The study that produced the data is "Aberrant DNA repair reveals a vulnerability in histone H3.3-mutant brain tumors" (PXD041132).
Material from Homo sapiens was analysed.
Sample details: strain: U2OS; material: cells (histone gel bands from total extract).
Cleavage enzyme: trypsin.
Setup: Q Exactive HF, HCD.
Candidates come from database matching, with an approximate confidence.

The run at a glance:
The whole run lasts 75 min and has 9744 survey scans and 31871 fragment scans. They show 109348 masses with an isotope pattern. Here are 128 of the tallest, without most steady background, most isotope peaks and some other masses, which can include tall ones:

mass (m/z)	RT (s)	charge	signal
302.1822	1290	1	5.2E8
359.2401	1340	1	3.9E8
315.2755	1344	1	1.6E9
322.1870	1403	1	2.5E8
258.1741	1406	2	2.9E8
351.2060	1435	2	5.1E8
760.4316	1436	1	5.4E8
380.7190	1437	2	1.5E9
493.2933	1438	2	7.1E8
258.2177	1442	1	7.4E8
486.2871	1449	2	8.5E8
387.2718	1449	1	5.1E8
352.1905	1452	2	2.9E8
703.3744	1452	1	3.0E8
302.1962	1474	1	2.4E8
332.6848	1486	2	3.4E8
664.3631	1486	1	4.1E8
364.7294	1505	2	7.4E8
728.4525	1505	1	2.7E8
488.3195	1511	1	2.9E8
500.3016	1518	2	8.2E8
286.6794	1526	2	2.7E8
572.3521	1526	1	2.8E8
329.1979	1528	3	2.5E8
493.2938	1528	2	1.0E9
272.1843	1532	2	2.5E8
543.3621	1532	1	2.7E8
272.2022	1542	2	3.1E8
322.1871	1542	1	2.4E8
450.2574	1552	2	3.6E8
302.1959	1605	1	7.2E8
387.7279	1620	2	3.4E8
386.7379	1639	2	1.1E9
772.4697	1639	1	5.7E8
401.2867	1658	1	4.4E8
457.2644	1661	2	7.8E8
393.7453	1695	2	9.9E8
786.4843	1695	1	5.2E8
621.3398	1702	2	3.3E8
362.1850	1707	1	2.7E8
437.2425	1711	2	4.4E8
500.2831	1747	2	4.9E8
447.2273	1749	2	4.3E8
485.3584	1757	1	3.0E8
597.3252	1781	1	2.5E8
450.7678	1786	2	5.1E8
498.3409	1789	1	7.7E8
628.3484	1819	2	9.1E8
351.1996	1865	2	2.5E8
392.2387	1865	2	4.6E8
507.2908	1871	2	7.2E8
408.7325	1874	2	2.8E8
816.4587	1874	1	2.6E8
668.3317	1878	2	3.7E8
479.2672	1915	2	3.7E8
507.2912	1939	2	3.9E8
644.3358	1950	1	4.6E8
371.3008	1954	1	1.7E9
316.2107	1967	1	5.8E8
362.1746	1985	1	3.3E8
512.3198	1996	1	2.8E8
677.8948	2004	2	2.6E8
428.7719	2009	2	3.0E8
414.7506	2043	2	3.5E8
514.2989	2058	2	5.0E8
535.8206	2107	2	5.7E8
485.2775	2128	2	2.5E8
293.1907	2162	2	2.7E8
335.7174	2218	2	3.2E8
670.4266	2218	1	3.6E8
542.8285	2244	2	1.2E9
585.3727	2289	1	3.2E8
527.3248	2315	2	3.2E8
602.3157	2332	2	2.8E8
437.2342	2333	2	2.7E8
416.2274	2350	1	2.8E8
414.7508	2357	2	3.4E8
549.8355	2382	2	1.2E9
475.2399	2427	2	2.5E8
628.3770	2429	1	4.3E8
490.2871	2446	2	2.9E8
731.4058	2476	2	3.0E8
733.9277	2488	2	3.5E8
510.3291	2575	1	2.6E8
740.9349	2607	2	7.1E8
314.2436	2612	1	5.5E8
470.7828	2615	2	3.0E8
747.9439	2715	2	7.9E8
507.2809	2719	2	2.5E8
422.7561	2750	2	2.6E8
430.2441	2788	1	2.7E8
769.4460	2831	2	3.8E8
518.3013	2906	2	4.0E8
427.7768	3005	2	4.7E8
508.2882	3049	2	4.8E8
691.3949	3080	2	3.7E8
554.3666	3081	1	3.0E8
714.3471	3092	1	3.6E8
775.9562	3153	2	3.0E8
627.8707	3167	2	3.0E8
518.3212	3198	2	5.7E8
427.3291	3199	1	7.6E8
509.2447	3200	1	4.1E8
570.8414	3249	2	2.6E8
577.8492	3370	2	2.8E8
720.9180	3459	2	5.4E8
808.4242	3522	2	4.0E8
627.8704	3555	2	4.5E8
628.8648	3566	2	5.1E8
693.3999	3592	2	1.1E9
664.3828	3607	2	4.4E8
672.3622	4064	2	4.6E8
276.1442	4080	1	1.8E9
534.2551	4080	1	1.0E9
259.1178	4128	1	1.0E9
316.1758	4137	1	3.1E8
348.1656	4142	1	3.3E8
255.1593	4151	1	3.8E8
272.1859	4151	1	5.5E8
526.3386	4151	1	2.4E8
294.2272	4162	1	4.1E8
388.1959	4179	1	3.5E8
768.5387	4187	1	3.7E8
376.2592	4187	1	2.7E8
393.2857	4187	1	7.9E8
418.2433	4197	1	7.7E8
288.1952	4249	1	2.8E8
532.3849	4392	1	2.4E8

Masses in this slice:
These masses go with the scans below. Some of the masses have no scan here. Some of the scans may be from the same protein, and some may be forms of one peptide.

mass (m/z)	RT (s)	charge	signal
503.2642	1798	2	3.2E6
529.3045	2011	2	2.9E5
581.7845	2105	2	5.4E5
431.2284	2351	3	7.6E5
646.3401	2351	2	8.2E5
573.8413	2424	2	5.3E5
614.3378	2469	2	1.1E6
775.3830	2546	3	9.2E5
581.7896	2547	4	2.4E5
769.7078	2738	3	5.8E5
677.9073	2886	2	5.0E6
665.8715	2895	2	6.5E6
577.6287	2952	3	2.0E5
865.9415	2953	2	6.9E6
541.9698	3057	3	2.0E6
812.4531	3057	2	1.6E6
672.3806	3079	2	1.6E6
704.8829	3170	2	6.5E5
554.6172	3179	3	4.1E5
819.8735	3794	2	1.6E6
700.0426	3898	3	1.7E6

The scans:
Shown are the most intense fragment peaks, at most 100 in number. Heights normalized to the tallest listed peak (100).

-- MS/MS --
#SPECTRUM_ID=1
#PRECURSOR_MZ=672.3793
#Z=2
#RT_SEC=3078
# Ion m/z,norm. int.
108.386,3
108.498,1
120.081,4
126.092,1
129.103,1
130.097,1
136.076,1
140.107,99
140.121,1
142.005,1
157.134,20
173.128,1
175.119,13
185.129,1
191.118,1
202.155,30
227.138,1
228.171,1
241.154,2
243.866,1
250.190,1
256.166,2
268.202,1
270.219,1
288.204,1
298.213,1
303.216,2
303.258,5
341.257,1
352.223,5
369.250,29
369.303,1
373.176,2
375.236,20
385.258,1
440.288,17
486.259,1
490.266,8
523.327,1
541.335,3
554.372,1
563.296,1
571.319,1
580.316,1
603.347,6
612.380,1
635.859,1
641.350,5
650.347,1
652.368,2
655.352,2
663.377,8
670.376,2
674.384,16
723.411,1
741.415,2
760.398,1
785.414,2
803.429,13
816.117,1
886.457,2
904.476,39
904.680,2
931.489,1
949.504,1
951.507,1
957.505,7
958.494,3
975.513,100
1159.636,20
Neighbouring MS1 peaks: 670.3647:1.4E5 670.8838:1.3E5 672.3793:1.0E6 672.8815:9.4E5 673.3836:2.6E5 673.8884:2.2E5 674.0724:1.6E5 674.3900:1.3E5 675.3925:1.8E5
Peak labels: y1 = 175.119, y2 = 288.204, y3 = 375.236, y4 = 490.266, y5 = 603.347, y6 = 674.384, y7 = 803.429, y8 = 904.476, y9 = 975.513, y10 = 1159.636, y10^2 = 580.316, b2 = 369.250, b3 = 440.288, b4 = 541.335, b5 = 670.376, b6 = 741.415, y7-H2O = 785.414, y8-H2O = 886.457, y9-H2O = 957.505, y9-NH3 = 958.494, y10-H2O^2 = 571.319, b2-NH3 = 352.223, b4-H2O = 523.327, b5-H2O = 652.368, b6-H2O = 723.411, a1 = 157.134, a2 = 341.257, prec-H2O^2 = 663.377, internal-AI = 185.129, internal-K(+56.03)A-CO = 228.171, internal-K(+56.03)A = 256.166, internal-K(+56.03)ATE = 486.259
Peptide call: K(+56.03)K(+56.03)ATEAIDSLR, probability 90%
From: F-box only protein 28 (FBXO28, Q9NVF7)

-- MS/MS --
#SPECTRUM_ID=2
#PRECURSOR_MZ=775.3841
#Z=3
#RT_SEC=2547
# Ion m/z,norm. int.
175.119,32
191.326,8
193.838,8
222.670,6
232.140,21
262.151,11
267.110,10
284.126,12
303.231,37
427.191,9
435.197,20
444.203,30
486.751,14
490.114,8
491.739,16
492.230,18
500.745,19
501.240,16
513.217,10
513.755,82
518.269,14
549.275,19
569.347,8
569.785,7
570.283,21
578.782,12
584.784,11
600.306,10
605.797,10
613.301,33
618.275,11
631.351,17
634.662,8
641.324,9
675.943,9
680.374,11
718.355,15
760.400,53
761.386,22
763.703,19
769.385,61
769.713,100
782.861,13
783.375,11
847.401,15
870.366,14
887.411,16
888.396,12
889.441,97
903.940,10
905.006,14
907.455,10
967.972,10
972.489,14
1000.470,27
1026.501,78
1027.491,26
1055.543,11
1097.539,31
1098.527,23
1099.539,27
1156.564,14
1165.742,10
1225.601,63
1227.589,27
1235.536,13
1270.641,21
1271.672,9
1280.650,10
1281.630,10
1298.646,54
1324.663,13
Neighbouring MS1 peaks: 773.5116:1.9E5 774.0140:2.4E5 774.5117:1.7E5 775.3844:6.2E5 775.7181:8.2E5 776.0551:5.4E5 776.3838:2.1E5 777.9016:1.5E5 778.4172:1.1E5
Peak labels: y1 = 175.119, y2 = 262.151, y4 = 518.269, y5 = 631.351, y6 = 760.400, y7 = 889.441, y8 = 1026.501, y8^2 = 513.755, y9 = 1097.539, y9^2 = 549.275, y10^2 = 584.784, y11 = 1225.601, y11^2 = 613.301, y12 = 1324.663, y20^2 = 1098.527, b8 = 887.411, b8^2 = 444.203, b9 = 1000.470, b9^2 = 500.745, b10 = 1099.539, b11 = 1156.564, b11^2 = 578.782, b12 = 1227.589, b13 = 1298.646, b14^2 = 718.355, b16^2 = 847.401, b17^2 = 903.940, b18^2 = 967.972, y4-NH3 = 501.240, b8-NH3 = 870.366, b8-H2O^2 = 435.197, b9-H2O^2 = 491.739, b9-NH3^2 = 492.230, b11-H2O^2 = 569.785, b11-NH3^2 = 570.283, b12-NH3^2 = 605.797, b13-H2O = 1280.650, b13-NH3 = 1281.630, b13-NH3^2 = 641.324, a9 = 972.489, prec-H2O^3 = 769.385, prec-NH3^3 = 769.713, internal-HE = 267.110
Peptide call: QSAERNSNLVGAAHEELQQSR, probability 99%
From: Prelamin-A/C (LMNA, P02545)

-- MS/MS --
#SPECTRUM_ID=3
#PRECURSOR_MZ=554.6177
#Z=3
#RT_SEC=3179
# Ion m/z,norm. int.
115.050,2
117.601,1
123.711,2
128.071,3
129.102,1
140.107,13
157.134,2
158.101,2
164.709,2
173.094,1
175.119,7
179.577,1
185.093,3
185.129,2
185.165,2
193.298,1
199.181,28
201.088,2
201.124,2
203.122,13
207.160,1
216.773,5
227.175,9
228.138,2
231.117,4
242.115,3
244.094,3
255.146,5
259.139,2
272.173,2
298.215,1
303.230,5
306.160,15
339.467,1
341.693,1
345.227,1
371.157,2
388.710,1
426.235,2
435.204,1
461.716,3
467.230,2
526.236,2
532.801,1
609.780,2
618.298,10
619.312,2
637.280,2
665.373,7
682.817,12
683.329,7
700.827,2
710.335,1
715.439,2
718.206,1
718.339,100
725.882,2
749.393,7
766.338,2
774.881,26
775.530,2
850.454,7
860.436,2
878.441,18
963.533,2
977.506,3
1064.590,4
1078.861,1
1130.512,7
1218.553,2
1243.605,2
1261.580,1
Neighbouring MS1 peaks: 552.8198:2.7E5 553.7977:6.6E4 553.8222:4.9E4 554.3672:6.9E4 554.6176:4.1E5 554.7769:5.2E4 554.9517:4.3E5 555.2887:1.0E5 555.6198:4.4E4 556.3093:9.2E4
Peak labels: y1 = 175.119, y2 = 306.160, y3 = 435.204, y5 = 637.280, y7^2 = 461.716, y8^2 = 526.236, y9^2 = 618.298, y10^2 = 682.817, y11^2 = 718.339, y12^2 = 774.881, b2 = 227.175, b3 = 298.215, y9-NH3 = 1218.553, y9-NH3^2 = 609.780, a2 = 199.181, internal-LA-CO = 157.134, internal-AE-CO = 173.094, internal-LA = 185.129, internal-AE = 201.088
Peptide call: LLAEK(+56.03)EREMAEMR, probability 90%
From: Prelamin-A/C (LMNA, P02545)

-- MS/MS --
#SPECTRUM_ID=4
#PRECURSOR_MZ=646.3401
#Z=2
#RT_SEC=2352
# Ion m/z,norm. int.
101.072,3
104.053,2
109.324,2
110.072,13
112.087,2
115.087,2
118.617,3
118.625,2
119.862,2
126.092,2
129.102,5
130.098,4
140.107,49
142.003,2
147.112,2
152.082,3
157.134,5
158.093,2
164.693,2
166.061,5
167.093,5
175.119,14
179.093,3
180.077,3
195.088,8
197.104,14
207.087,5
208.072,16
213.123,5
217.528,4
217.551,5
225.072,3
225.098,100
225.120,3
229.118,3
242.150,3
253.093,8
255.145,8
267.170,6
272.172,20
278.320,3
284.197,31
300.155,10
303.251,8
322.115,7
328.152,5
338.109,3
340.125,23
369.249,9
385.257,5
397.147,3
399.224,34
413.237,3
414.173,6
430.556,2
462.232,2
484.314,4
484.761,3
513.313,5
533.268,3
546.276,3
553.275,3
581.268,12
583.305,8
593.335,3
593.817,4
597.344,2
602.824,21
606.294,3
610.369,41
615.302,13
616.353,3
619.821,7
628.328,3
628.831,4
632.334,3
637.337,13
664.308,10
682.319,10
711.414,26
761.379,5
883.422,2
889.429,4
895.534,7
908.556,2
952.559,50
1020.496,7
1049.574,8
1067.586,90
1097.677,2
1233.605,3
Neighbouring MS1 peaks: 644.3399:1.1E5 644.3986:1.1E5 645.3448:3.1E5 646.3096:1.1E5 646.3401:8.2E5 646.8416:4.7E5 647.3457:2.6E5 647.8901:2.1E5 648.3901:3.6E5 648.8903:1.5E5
Peak labels: y1 = 175.119, y2 = 272.172, y3 = 385.257, y4 = 513.313, y5 = 610.369, y6 = 711.414, y7 = 895.534, y8 = 952.559, y9 = 1067.586, y10^2 = 602.824, b2 = 225.098, b3 = 340.125, b4 = 397.147, b5 = 581.268, b6 = 682.319, y1-NH3 = 158.093, y2-NH3 = 255.145, y5-NH3 = 593.335, y9-H2O = 1049.574, y10-H2O^2 = 593.817, b2-H2O = 207.087, b3-H2O = 322.115, b6-H2O = 664.308, a2 = 197.104, a5 = 553.275, prec-H2O^2 = 637.337, internal-GK(+56.03) = 242.150, internal-HD = 253.093, imm(Q) = 101.072, imm(H) = 110.072, imm(R-NH3) = 112.087
Peptide call: SHDGK(+56.03)TPQLPR, probability 90%
From: Myelin expression factor 2 (MYEF2, Q9P2K5)

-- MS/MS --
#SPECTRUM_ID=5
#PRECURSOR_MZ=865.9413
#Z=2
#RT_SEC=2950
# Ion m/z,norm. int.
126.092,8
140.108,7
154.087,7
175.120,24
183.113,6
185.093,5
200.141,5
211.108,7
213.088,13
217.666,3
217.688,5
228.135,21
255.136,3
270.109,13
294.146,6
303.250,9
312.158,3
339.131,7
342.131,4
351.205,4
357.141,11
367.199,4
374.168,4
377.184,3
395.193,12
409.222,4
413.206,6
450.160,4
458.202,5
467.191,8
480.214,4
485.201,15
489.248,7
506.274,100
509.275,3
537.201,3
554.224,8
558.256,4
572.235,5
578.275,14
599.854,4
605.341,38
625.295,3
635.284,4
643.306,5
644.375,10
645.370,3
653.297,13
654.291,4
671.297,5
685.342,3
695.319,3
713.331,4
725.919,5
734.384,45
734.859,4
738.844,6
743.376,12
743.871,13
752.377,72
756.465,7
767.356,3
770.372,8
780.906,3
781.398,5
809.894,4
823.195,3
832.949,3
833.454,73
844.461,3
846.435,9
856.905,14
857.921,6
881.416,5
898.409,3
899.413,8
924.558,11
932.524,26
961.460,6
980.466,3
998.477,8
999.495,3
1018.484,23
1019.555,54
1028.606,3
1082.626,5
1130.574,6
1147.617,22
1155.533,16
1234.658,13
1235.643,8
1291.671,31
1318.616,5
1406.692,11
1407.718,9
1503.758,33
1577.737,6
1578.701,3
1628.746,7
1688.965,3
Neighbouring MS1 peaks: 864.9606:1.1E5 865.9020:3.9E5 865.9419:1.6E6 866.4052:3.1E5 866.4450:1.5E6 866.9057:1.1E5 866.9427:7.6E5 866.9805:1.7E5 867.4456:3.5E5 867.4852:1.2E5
Peak labels: y1 = 175.120, y3 = 409.222, y4 = 506.274, y5 = 605.341, y6 = 734.384, y7 = 833.454, y8 = 932.524, y9 = 1019.555, y10 = 1147.617, y11 = 1234.658, y12 = 1291.671, y13 = 1406.692, y14 = 1503.758, y14^2 = 752.377, b2 = 228.135, y4-NH3 = 489.248, y10-NH3 = 1130.574, y14-H2O^2 = 743.376, y14-NH3^2 = 743.871, b2-NH3 = 211.108, b5-NH3 = 480.214, b10-NH3 = 980.466, a2 = 200.141, internal-PD-CO = 185.093, internal-PD = 213.088, internal-PDG = 270.109, internal-PDGS = 357.141, internal-PDGSQ = 485.201, internal-PDGSQS = 572.235
Peptide call: INPDGSQSVVEVPYAR, probability 99%
From: Protein canopy homolog 2 (CNPY2, Q9Y2B0)

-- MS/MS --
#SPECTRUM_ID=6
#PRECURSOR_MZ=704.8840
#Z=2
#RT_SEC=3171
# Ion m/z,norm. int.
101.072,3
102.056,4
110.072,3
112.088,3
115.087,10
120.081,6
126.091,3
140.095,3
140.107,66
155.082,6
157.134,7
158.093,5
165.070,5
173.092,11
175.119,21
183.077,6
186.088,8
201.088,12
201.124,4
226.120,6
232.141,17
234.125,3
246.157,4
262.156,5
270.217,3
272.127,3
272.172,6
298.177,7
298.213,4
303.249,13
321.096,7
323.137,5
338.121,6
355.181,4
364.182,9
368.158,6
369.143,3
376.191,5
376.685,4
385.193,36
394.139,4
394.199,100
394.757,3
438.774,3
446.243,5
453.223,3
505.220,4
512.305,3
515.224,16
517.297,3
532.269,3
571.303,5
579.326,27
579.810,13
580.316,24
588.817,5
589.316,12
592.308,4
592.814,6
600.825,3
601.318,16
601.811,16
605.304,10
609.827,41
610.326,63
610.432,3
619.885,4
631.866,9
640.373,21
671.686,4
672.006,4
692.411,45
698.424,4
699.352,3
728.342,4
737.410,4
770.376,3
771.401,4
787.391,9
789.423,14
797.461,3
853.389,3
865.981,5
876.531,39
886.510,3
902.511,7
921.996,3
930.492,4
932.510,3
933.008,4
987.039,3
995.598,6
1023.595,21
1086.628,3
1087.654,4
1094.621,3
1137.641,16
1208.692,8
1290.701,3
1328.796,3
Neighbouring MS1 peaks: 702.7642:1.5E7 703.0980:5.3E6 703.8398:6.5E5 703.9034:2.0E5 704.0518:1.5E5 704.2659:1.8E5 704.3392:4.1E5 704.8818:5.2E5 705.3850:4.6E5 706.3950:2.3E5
Peak labels: y1 = 175.119, y2 = 232.141, y4 = 579.326, y5 = 692.411, y6 = 876.531, y6^2 = 438.774, y7 = 1023.595, y7^2 = 512.305, y8 = 1137.641, y9 = 1208.692, y10^2 = 640.373, b2 = 201.088, b3 = 272.127, b9^2 = 589.316, y1-NH3 = 158.093, b2-H2O = 183.077, b4-H2O = 368.158, b4-NH3 = 369.143, b5-H2O = 515.224, b6-H2O = 699.352, b9-H2O^2 = 580.316, a1 = 102.056, a2 = 173.092, internal-NFK(+56.03) = 446.243, imm(R-NH3) = 112.088, imm(F) = 120.081
Peptide call: EAANFK(+56.03)LK(+56.03)YGR, probability 90%
From: Signal recognition particle subunit SRP72 (SRP72, O76094)

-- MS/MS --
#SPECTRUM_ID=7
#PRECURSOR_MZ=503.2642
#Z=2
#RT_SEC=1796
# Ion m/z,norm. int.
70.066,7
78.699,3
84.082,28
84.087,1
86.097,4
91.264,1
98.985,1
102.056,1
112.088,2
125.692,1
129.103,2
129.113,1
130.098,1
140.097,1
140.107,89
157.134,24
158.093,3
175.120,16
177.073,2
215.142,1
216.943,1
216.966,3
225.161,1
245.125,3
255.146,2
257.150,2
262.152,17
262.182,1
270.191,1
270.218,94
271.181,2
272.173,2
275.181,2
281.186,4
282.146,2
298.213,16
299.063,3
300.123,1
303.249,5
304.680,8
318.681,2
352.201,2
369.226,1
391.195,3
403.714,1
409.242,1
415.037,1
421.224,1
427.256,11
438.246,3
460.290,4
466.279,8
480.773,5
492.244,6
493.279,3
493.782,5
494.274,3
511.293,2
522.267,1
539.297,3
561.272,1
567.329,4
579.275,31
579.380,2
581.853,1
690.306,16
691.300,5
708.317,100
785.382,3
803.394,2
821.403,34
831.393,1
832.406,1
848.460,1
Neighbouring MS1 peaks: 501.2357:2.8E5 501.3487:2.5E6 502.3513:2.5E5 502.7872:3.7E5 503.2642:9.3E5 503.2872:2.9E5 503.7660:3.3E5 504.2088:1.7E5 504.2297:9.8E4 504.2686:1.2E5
Peak labels: y1 = 175.120, y2 = 262.152, y3 = 391.195, y4 = 492.244, y5 = 579.275, y6 = 708.317, y7 = 821.403, b2 = 298.213, b3 = 427.256, y1-NH3 = 158.093, y2-NH3 = 245.125, y6-H2O = 690.306, y7-H2O = 803.394, b2-NH3 = 281.186, b3-H2O = 409.242, a1 = 157.134, a2 = 270.218, imm(L/I) = 86.097, imm(E) = 102.056, imm(R-NH3) = 112.088, imm(R) = 129.113
Peptide call: K(+56.03)LESTESR, probability 90%
From: Prelamin-A/C (LMNA, P02545)

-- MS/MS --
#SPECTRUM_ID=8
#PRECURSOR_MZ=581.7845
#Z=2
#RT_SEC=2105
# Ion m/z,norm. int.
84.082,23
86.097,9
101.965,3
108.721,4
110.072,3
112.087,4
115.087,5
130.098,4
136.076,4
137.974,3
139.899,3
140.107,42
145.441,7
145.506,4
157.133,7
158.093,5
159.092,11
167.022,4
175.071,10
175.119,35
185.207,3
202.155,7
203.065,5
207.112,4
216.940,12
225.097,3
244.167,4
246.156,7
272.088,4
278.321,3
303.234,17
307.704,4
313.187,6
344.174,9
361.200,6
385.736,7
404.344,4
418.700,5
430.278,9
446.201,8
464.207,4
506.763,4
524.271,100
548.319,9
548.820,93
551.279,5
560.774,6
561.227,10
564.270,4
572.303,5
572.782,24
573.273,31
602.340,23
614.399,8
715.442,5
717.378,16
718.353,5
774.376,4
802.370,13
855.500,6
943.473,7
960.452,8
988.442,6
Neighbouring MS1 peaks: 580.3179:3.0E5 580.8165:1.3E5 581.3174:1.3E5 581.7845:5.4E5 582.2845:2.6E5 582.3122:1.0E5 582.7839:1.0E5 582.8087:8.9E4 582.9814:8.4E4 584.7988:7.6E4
Peak labels: y1 = 175.119, y2 = 361.200, y4 = 602.340, y5 = 717.378, y8^2 = 524.271, b2 = 203.065, b4 = 446.201, b5 = 561.227, b7 = 802.370, b8 = 988.442, y1-NH3 = 158.093, y2-NH3 = 344.174, y7-NH3 = 943.473, b3-H2O = 272.088, a2 = 175.071, a7 = 774.376, a8 = 960.452, prec-H2O^2 = 572.782, prec-NH3^2 = 573.273, imm(R-NH3) = 112.087, imm(W) = 159.092
Peptide call: DSSRDGK(+56.03)WR, probability 90%
From: RNA-binding protein 7 (RBM7, Q9Y580)

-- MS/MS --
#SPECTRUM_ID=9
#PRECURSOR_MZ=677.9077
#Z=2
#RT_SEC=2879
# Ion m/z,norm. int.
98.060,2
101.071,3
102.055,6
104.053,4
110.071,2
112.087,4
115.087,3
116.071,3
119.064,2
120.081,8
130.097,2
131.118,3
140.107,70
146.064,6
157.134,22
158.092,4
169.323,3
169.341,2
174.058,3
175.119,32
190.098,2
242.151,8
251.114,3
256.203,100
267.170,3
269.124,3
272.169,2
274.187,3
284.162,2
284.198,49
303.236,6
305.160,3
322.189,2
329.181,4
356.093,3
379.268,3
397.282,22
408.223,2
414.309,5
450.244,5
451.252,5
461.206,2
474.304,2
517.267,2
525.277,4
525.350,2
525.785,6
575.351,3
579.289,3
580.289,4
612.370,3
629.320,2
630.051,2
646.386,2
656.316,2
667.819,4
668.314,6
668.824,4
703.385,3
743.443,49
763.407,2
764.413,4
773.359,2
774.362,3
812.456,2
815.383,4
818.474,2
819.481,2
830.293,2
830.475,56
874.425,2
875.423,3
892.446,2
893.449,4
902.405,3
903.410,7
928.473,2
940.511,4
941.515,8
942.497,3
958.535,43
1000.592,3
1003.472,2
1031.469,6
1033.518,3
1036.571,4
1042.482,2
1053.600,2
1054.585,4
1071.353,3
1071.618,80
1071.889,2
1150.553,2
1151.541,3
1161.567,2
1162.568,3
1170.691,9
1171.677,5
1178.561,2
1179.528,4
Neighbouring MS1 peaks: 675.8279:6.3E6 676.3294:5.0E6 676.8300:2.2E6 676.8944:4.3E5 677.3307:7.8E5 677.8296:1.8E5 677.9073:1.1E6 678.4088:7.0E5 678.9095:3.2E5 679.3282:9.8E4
Peak labels: y1 = 175.119, y2 = 274.187, y4 = 474.304, y5 = 575.351, y6 = 646.386, y7 = 743.443, y8 = 830.475, y9 = 958.535, y10 = 1071.618, y11 = 1170.691, b2 = 284.198, b3 = 397.282, b5 = 612.370, y1-NH3 = 158.092, y8-H2O = 812.456, y9-NH3 = 941.515, y10-H2O = 1053.600, y10-NH3 = 1054.585, b2-NH3 = 267.170, b3-H2O = 379.268, a1 = 157.134, a2 = 256.203, internal-LQ = 242.151, internal-LQS = 329.181, imm(Q) = 101.071, imm(R-NH3) = 112.087
Peptide call: K(+56.03)VLQSPATTVVR, probability 90%
From: Polyribonucleotide nucleotidyltransferase 1, mitochondrial (PNPT1, Q8TCS8)

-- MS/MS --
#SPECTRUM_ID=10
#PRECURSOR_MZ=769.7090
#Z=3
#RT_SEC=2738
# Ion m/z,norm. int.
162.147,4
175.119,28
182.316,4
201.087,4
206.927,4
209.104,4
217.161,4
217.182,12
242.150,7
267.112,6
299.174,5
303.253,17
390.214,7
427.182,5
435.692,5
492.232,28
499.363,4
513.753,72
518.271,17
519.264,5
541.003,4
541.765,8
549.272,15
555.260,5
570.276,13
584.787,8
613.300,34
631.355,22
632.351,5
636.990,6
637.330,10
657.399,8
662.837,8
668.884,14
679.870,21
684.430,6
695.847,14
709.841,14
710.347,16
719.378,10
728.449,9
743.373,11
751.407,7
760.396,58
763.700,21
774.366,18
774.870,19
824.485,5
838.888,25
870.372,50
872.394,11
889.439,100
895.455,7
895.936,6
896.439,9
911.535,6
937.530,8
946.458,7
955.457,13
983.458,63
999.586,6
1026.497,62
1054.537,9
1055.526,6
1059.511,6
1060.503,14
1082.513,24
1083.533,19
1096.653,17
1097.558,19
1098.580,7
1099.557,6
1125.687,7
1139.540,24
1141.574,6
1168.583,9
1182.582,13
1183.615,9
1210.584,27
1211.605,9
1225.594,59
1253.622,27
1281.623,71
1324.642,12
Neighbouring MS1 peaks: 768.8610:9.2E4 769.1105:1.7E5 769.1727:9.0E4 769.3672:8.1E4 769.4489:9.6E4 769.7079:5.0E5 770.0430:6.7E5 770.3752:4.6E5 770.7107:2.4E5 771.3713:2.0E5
Relative to scan 2, the neutral mass is about 17.03 Da lighter. Shared peaks include that scan's y6, y7, y8, y8^2, y9^2, y10^2, y11 and y11^2. Moved by the same mass, divided by the ion's charge: scan 2's b8 to 870.372, b8^2 to 435.692, b9 to 983.458, b9^2 to 492.232, b10 to 1082.513.
Peak labels: y1 = 175.119, y3 = 390.214, y4 = 518.271, y5 = 631.355, y6 = 760.396, y7 = 889.439, y8 = 1026.497, y8^2 = 513.753, y9^2 = 549.272, y10 = 1168.583, y10^2 = 584.787, y11 = 1225.594, y11^2 = 613.300, y12^2 = 662.837, y13^2 = 719.378, b5 = 555.260, b8 = 870.372, b8^2 = 435.692, b9 = 983.458, b9^2 = 492.232, b10 = 1082.513, b10^2 = 541.765, b11 = 1139.540, b11^2 = 570.276, b12 = 1210.584, b13 = 1281.623, b14^2 = 709.841, b15^2 = 774.366, b16^2 = 838.888, y6-NH3 = 743.373, b8-NH3^2 = 427.182, a9 = 955.457, a10 = 1054.537, a12 = 1182.582, a13 = 1253.622, prec-H2O^3 = 763.700, internal-AE = 201.087, internal-AH = 209.104, internal-LQ = 242.150, internal-HE = 267.112, internal-VGAA = 299.174, b14^2 iso1 = 710.347, b15^2 iso1 = 774.870
Peptide call: (-17.03)-QSAERNSNLVGAAHEELQQSR, probability 99%
From: Prelamin-A/C (LMNA, P02545)

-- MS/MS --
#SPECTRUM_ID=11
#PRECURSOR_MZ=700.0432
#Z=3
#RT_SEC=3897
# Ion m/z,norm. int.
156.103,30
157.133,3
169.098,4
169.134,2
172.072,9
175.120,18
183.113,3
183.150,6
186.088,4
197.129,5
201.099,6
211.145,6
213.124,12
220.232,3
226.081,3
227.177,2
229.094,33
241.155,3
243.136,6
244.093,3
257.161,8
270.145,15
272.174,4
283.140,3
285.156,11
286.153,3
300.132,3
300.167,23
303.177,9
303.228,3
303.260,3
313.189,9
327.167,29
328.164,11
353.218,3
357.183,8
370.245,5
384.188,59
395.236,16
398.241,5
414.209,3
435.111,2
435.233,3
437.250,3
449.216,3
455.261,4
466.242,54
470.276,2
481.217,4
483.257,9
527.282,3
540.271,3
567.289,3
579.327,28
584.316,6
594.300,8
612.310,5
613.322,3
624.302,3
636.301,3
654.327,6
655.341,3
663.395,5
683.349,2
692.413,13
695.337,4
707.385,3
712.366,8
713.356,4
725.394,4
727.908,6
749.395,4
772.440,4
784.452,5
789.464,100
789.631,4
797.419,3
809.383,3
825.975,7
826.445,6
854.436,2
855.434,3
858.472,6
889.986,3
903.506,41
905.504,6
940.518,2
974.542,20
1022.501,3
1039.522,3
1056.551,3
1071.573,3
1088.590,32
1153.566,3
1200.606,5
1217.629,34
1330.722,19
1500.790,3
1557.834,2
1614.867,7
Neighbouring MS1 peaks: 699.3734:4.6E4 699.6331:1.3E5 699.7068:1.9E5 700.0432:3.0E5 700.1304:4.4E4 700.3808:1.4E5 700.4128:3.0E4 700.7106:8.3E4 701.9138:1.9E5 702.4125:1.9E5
Peak labels: nothing assigned
Peptide call: not identified

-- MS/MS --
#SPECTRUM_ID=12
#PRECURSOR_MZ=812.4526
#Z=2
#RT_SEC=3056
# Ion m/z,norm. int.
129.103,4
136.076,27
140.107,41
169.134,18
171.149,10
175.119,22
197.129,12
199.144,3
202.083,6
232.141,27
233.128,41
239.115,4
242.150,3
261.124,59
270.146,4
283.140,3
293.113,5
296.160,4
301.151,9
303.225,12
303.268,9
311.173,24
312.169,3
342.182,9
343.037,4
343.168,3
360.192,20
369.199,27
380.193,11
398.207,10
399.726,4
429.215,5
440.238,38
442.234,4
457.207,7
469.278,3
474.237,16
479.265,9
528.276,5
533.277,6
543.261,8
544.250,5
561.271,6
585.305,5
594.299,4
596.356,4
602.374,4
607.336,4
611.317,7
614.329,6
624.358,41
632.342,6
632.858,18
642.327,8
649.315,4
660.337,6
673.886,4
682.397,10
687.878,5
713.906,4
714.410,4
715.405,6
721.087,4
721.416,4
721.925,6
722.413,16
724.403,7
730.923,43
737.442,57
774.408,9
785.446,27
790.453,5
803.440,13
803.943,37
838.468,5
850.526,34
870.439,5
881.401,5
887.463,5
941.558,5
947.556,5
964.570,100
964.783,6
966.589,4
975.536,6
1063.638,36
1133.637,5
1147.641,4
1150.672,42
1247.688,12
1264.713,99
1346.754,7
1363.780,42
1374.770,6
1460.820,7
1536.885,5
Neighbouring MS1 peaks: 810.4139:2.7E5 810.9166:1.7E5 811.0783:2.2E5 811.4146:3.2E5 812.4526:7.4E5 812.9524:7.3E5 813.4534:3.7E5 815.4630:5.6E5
Peak labels: y1 = 175.119, y2 = 232.141, y3 = 369.199, y4 = 440.238, y5 = 624.358, y6 = 737.442, y7 = 850.526, y8 = 964.570, y9 = 1063.638, y10 = 1150.672, y11 = 1264.713, y11^2 = 632.858, y12 = 1363.780, y12^2 = 682.397, y13^2 = 730.923, b2 = 261.124, b3 = 360.192, b4 = 474.237, b5 = 561.271, b6 = 660.337, b8 = 887.463, y5-NH3 = 607.336, y10-NH3 = 1133.637, y11-NH3 = 1247.688, y12-NH3 = 1346.754, y12-NH3^2 = 673.886, y13-NH3^2 = 722.413, b3-H2O = 342.182, b4-NH3 = 457.207, b5-H2O = 543.261, b6-H2O = 642.327, b8-NH3 = 870.439, b12-H2O^2 = 687.878, a2 = 233.128, a6 = 632.342, prec-H2O^2 = 803.440, prec-NH3^2 = 803.943, internal-PV-CO = 169.134, internal-PV = 197.129, internal-NS = 202.083, internal-VNS-H2O = 283.140, internal-VNS = 301.151, internal-PVN = 311.173, internal-PVNSVN = 611.317, imm(Y) = 136.076
Peptide call: YPVNSVNILK(+56.03)AHGR, probability 90%
From: T-complex protein 1 subunit alpha (TCP1, P17987)

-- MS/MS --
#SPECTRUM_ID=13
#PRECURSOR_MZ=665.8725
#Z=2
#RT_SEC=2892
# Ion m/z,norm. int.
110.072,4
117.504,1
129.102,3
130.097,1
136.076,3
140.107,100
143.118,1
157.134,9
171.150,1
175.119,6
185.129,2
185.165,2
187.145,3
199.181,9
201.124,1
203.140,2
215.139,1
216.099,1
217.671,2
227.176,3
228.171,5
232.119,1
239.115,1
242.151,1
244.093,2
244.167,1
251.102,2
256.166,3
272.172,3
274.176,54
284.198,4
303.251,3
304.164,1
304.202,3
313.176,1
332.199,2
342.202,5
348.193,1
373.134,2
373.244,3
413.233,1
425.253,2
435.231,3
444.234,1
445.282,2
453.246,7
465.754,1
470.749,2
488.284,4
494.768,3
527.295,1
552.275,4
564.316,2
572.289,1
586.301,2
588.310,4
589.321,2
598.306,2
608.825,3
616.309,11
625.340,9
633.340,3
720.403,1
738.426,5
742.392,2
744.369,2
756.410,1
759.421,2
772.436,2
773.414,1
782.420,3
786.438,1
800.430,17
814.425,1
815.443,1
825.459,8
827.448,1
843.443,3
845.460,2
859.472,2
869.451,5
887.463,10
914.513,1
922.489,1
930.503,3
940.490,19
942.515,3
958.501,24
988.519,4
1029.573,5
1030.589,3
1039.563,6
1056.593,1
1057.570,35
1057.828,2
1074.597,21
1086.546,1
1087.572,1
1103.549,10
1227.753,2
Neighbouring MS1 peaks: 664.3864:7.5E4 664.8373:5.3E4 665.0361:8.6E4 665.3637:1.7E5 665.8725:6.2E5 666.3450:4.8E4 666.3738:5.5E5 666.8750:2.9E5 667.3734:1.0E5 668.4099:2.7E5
Peak labels: y2 = 274.176, y3 = 373.244, b2 = 215.139, b4 = 453.246, b5 = 616.309, b6 = 800.430, b7 = 887.463, b7^2 = 444.234, b8 = 958.501, b9 = 1057.570, y2-H2O = 256.166, b4-H2O = 435.231, b6-H2O = 782.420, b7-H2O = 869.451, b8-H2O = 940.490, b8-H2O^2 = 470.749, b9-H2O = 1039.563, a2 = 187.145, a4 = 425.253, a5 = 588.310, a6 = 772.436, a7 = 859.472, a8 = 930.503, a9 = 1029.573, internal-THYK(+56.03) = 586.301, imm(H) = 110.072, imm(Y) = 136.076
Peptide call: TLTHYK(+56.03)SAVK(+56.03)A, probability 90%
From: Asparagine synthetase [glutamine-hydrolyzing] (ASNS, P08243)

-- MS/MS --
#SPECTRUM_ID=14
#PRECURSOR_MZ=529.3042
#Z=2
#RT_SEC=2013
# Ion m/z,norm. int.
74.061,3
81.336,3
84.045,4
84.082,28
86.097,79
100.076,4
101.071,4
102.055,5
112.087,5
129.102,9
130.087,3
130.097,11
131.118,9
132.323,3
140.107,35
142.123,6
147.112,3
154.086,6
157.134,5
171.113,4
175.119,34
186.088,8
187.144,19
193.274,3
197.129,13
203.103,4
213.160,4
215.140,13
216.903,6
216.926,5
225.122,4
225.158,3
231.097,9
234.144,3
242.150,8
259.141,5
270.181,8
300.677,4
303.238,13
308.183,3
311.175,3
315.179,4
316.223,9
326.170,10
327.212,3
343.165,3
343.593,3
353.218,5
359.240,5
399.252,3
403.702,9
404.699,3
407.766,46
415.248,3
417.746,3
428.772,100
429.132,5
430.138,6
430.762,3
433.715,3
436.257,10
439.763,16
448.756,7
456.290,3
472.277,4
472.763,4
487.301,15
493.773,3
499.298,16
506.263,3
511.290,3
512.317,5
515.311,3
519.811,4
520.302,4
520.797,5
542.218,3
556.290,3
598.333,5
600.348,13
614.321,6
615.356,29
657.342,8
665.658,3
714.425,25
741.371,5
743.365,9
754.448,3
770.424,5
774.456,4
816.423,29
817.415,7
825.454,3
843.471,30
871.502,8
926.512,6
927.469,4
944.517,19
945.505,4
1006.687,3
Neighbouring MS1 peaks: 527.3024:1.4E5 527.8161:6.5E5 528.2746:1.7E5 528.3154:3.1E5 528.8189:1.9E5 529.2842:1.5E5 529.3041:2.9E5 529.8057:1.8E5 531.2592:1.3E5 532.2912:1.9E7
Peak labels: y1 = 175.119, y2 = 359.240, y3 = 487.301, y4 = 615.356, y4^2 = 308.183, y5 = 714.425, y6 = 843.471, y7 = 944.517, y7^2 = 472.763, b2 = 215.140, y4-NH3 = 598.333, y6-H2O = 825.454, y7-H2O = 926.512, b2-H2O = 197.129, b3-H2O = 326.170, a2 = 187.144, prec-H2O^2 = 520.302, prec-NH3^2 = 520.797, imm(T) = 74.061, imm(E-H2O) = 84.045, imm(L/I) = 86.097, imm(Q) = 101.071, imm(E) = 102.055, imm(R-NH3) = 112.087
Peptide call: ITEVQQK(+56.03)R, probability 90%
From: Exosome complex component RRP4 (EXOSC2, Q13868)

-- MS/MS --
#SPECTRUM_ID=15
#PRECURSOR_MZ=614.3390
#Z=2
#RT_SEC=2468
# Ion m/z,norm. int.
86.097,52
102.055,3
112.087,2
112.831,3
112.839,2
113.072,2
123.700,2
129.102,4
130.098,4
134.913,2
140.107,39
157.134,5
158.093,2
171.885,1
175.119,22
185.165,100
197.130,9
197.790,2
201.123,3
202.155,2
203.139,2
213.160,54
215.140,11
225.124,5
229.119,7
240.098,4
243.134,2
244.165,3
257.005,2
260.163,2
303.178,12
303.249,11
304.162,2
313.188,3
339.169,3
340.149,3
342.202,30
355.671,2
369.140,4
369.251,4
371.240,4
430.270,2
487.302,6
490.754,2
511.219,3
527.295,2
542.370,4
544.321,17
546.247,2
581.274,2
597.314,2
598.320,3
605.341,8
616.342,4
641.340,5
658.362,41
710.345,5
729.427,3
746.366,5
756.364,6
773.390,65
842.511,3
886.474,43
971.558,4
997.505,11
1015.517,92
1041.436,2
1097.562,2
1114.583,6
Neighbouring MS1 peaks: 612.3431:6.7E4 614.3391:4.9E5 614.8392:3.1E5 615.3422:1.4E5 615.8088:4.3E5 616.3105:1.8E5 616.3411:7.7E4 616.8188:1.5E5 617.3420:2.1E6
Peak labels: y1 = 175.119, y2 = 303.178, y3 = 487.302, y4 = 544.321, y5 = 658.362, y6 = 773.390, y7 = 886.474, y8 = 1015.517, y9 = 1114.583, b2 = 213.160, b3 = 342.202, y1-NH3 = 158.093, y4-NH3 = 527.295, y5-NH3 = 641.340, y6-NH3 = 756.364, y8-H2O = 997.505, y9-NH3 = 1097.562, a2 = 185.165, internal-VE-CO = 201.123, internal-EI-CO = 215.140, internal-EI-H2O = 225.124, internal-VE = 229.119, internal-EI = 243.134, internal-K(+56.03)Q = 313.188, imm(L/I) = 86.097, imm(E) = 102.055, imm(R-NH3) = 112.087
Peptide call: LVEIDNGK(+56.03)QR, probability 90%
From: Prelamin-A/C (LMNA, P02545)

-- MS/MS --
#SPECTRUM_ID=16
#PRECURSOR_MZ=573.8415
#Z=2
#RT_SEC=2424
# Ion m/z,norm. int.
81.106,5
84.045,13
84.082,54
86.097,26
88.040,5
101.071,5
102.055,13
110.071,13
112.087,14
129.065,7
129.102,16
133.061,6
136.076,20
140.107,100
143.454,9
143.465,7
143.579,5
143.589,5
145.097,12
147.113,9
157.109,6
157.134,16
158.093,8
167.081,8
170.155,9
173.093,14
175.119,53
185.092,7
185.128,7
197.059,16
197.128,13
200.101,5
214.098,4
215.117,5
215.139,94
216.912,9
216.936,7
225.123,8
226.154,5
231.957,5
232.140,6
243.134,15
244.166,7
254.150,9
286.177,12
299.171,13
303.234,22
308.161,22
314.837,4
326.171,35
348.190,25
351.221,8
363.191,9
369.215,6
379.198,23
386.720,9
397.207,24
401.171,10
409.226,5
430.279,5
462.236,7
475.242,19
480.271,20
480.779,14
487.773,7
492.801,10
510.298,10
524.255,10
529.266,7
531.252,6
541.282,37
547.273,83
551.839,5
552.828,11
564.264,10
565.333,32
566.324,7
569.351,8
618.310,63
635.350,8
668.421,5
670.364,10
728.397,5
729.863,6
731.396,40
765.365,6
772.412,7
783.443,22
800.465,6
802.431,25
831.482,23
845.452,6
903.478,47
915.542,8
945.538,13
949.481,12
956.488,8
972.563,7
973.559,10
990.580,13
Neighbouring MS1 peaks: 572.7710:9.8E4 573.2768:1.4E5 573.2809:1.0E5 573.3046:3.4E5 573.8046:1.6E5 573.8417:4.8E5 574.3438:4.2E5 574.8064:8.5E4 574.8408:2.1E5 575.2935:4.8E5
Peak labels: y1 = 175.119, y2 = 232.140, y4 = 430.279, b2 = 299.171, b3 = 462.236, b7 = 915.542, b8 = 972.563, y1-H2O = 157.109, y1-NH3 = 158.093, y2-NH3 = 215.117, y5-NH3 = 569.351, y6-NH3 = 668.421, y7-NH3 = 831.482, y8-NH3 = 945.538, a1 = 157.134, prec-NH3^2 = 565.333, imm(R-NH3) = 112.087, imm(Y) = 136.076
Peptide call: K(+56.03)NYVRVVGR, probability 40%
From: Protein canopy homolog 2 (CNPY2, Q9Y2B0), if the peptide is right

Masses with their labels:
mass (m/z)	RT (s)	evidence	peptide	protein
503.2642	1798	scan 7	K(+56.03)LESTESR	LMNA
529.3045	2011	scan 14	ITEVQQK(+56.03)R	EXOSC2
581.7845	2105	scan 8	DSSRDGK(+56.03)WR	RBM7
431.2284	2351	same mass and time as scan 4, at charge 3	SHDGK(+56.03)TPQLPR	MYEF2
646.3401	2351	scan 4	SHDGK(+56.03)TPQLPR	MYEF2
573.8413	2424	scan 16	K(+56.03)NYVRVVGR (only a guess)	CNPY2, if the peptide is right
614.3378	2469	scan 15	LVEIDNGK(+56.03)QR	LMNA
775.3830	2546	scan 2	QSAERNSNLVGAAHEELQQSR	LMNA
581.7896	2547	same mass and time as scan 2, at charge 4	QSAERNSNLVGAAHEELQQSR	LMNA
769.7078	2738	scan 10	(-17.03)-QSAERNSNLVGAAHEELQQSR	LMNA
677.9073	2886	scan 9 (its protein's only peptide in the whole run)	K(+56.03)VLQSPATTVVR	PNPT1 (rests on one peptide)
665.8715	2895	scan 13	TLTHYK(+56.03)SAVK(+56.03)A	ASNS
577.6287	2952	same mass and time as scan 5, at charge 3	INPDGSQSVVEVPYAR	CNPY2
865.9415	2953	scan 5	INPDGSQSVVEVPYAR	CNPY2
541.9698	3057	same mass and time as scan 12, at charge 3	YPVNSVNILK(+56.03)AHGR	TCP1
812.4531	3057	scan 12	YPVNSVNILK(+56.03)AHGR	TCP1
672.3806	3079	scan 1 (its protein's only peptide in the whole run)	K(+56.03)K(+56.03)ATEAIDSLR	FBXO28 (rests on one peptide)
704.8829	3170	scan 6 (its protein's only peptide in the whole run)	EAANFK(+56.03)LK(+56.03)YGR	SRP72 (rests on one peptide)
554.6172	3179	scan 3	LLAEK(+56.03)EREMAEMR	LMNA
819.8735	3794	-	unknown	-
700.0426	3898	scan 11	unknown	-

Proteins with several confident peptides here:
- Scans 2, 3, 7, 10 and 15: 4 peptides of Prelamin-A/C (LMNA, P02545). These scans cover residues 226-235, 276-296, 337-349 and 420-427 of its 664 residues.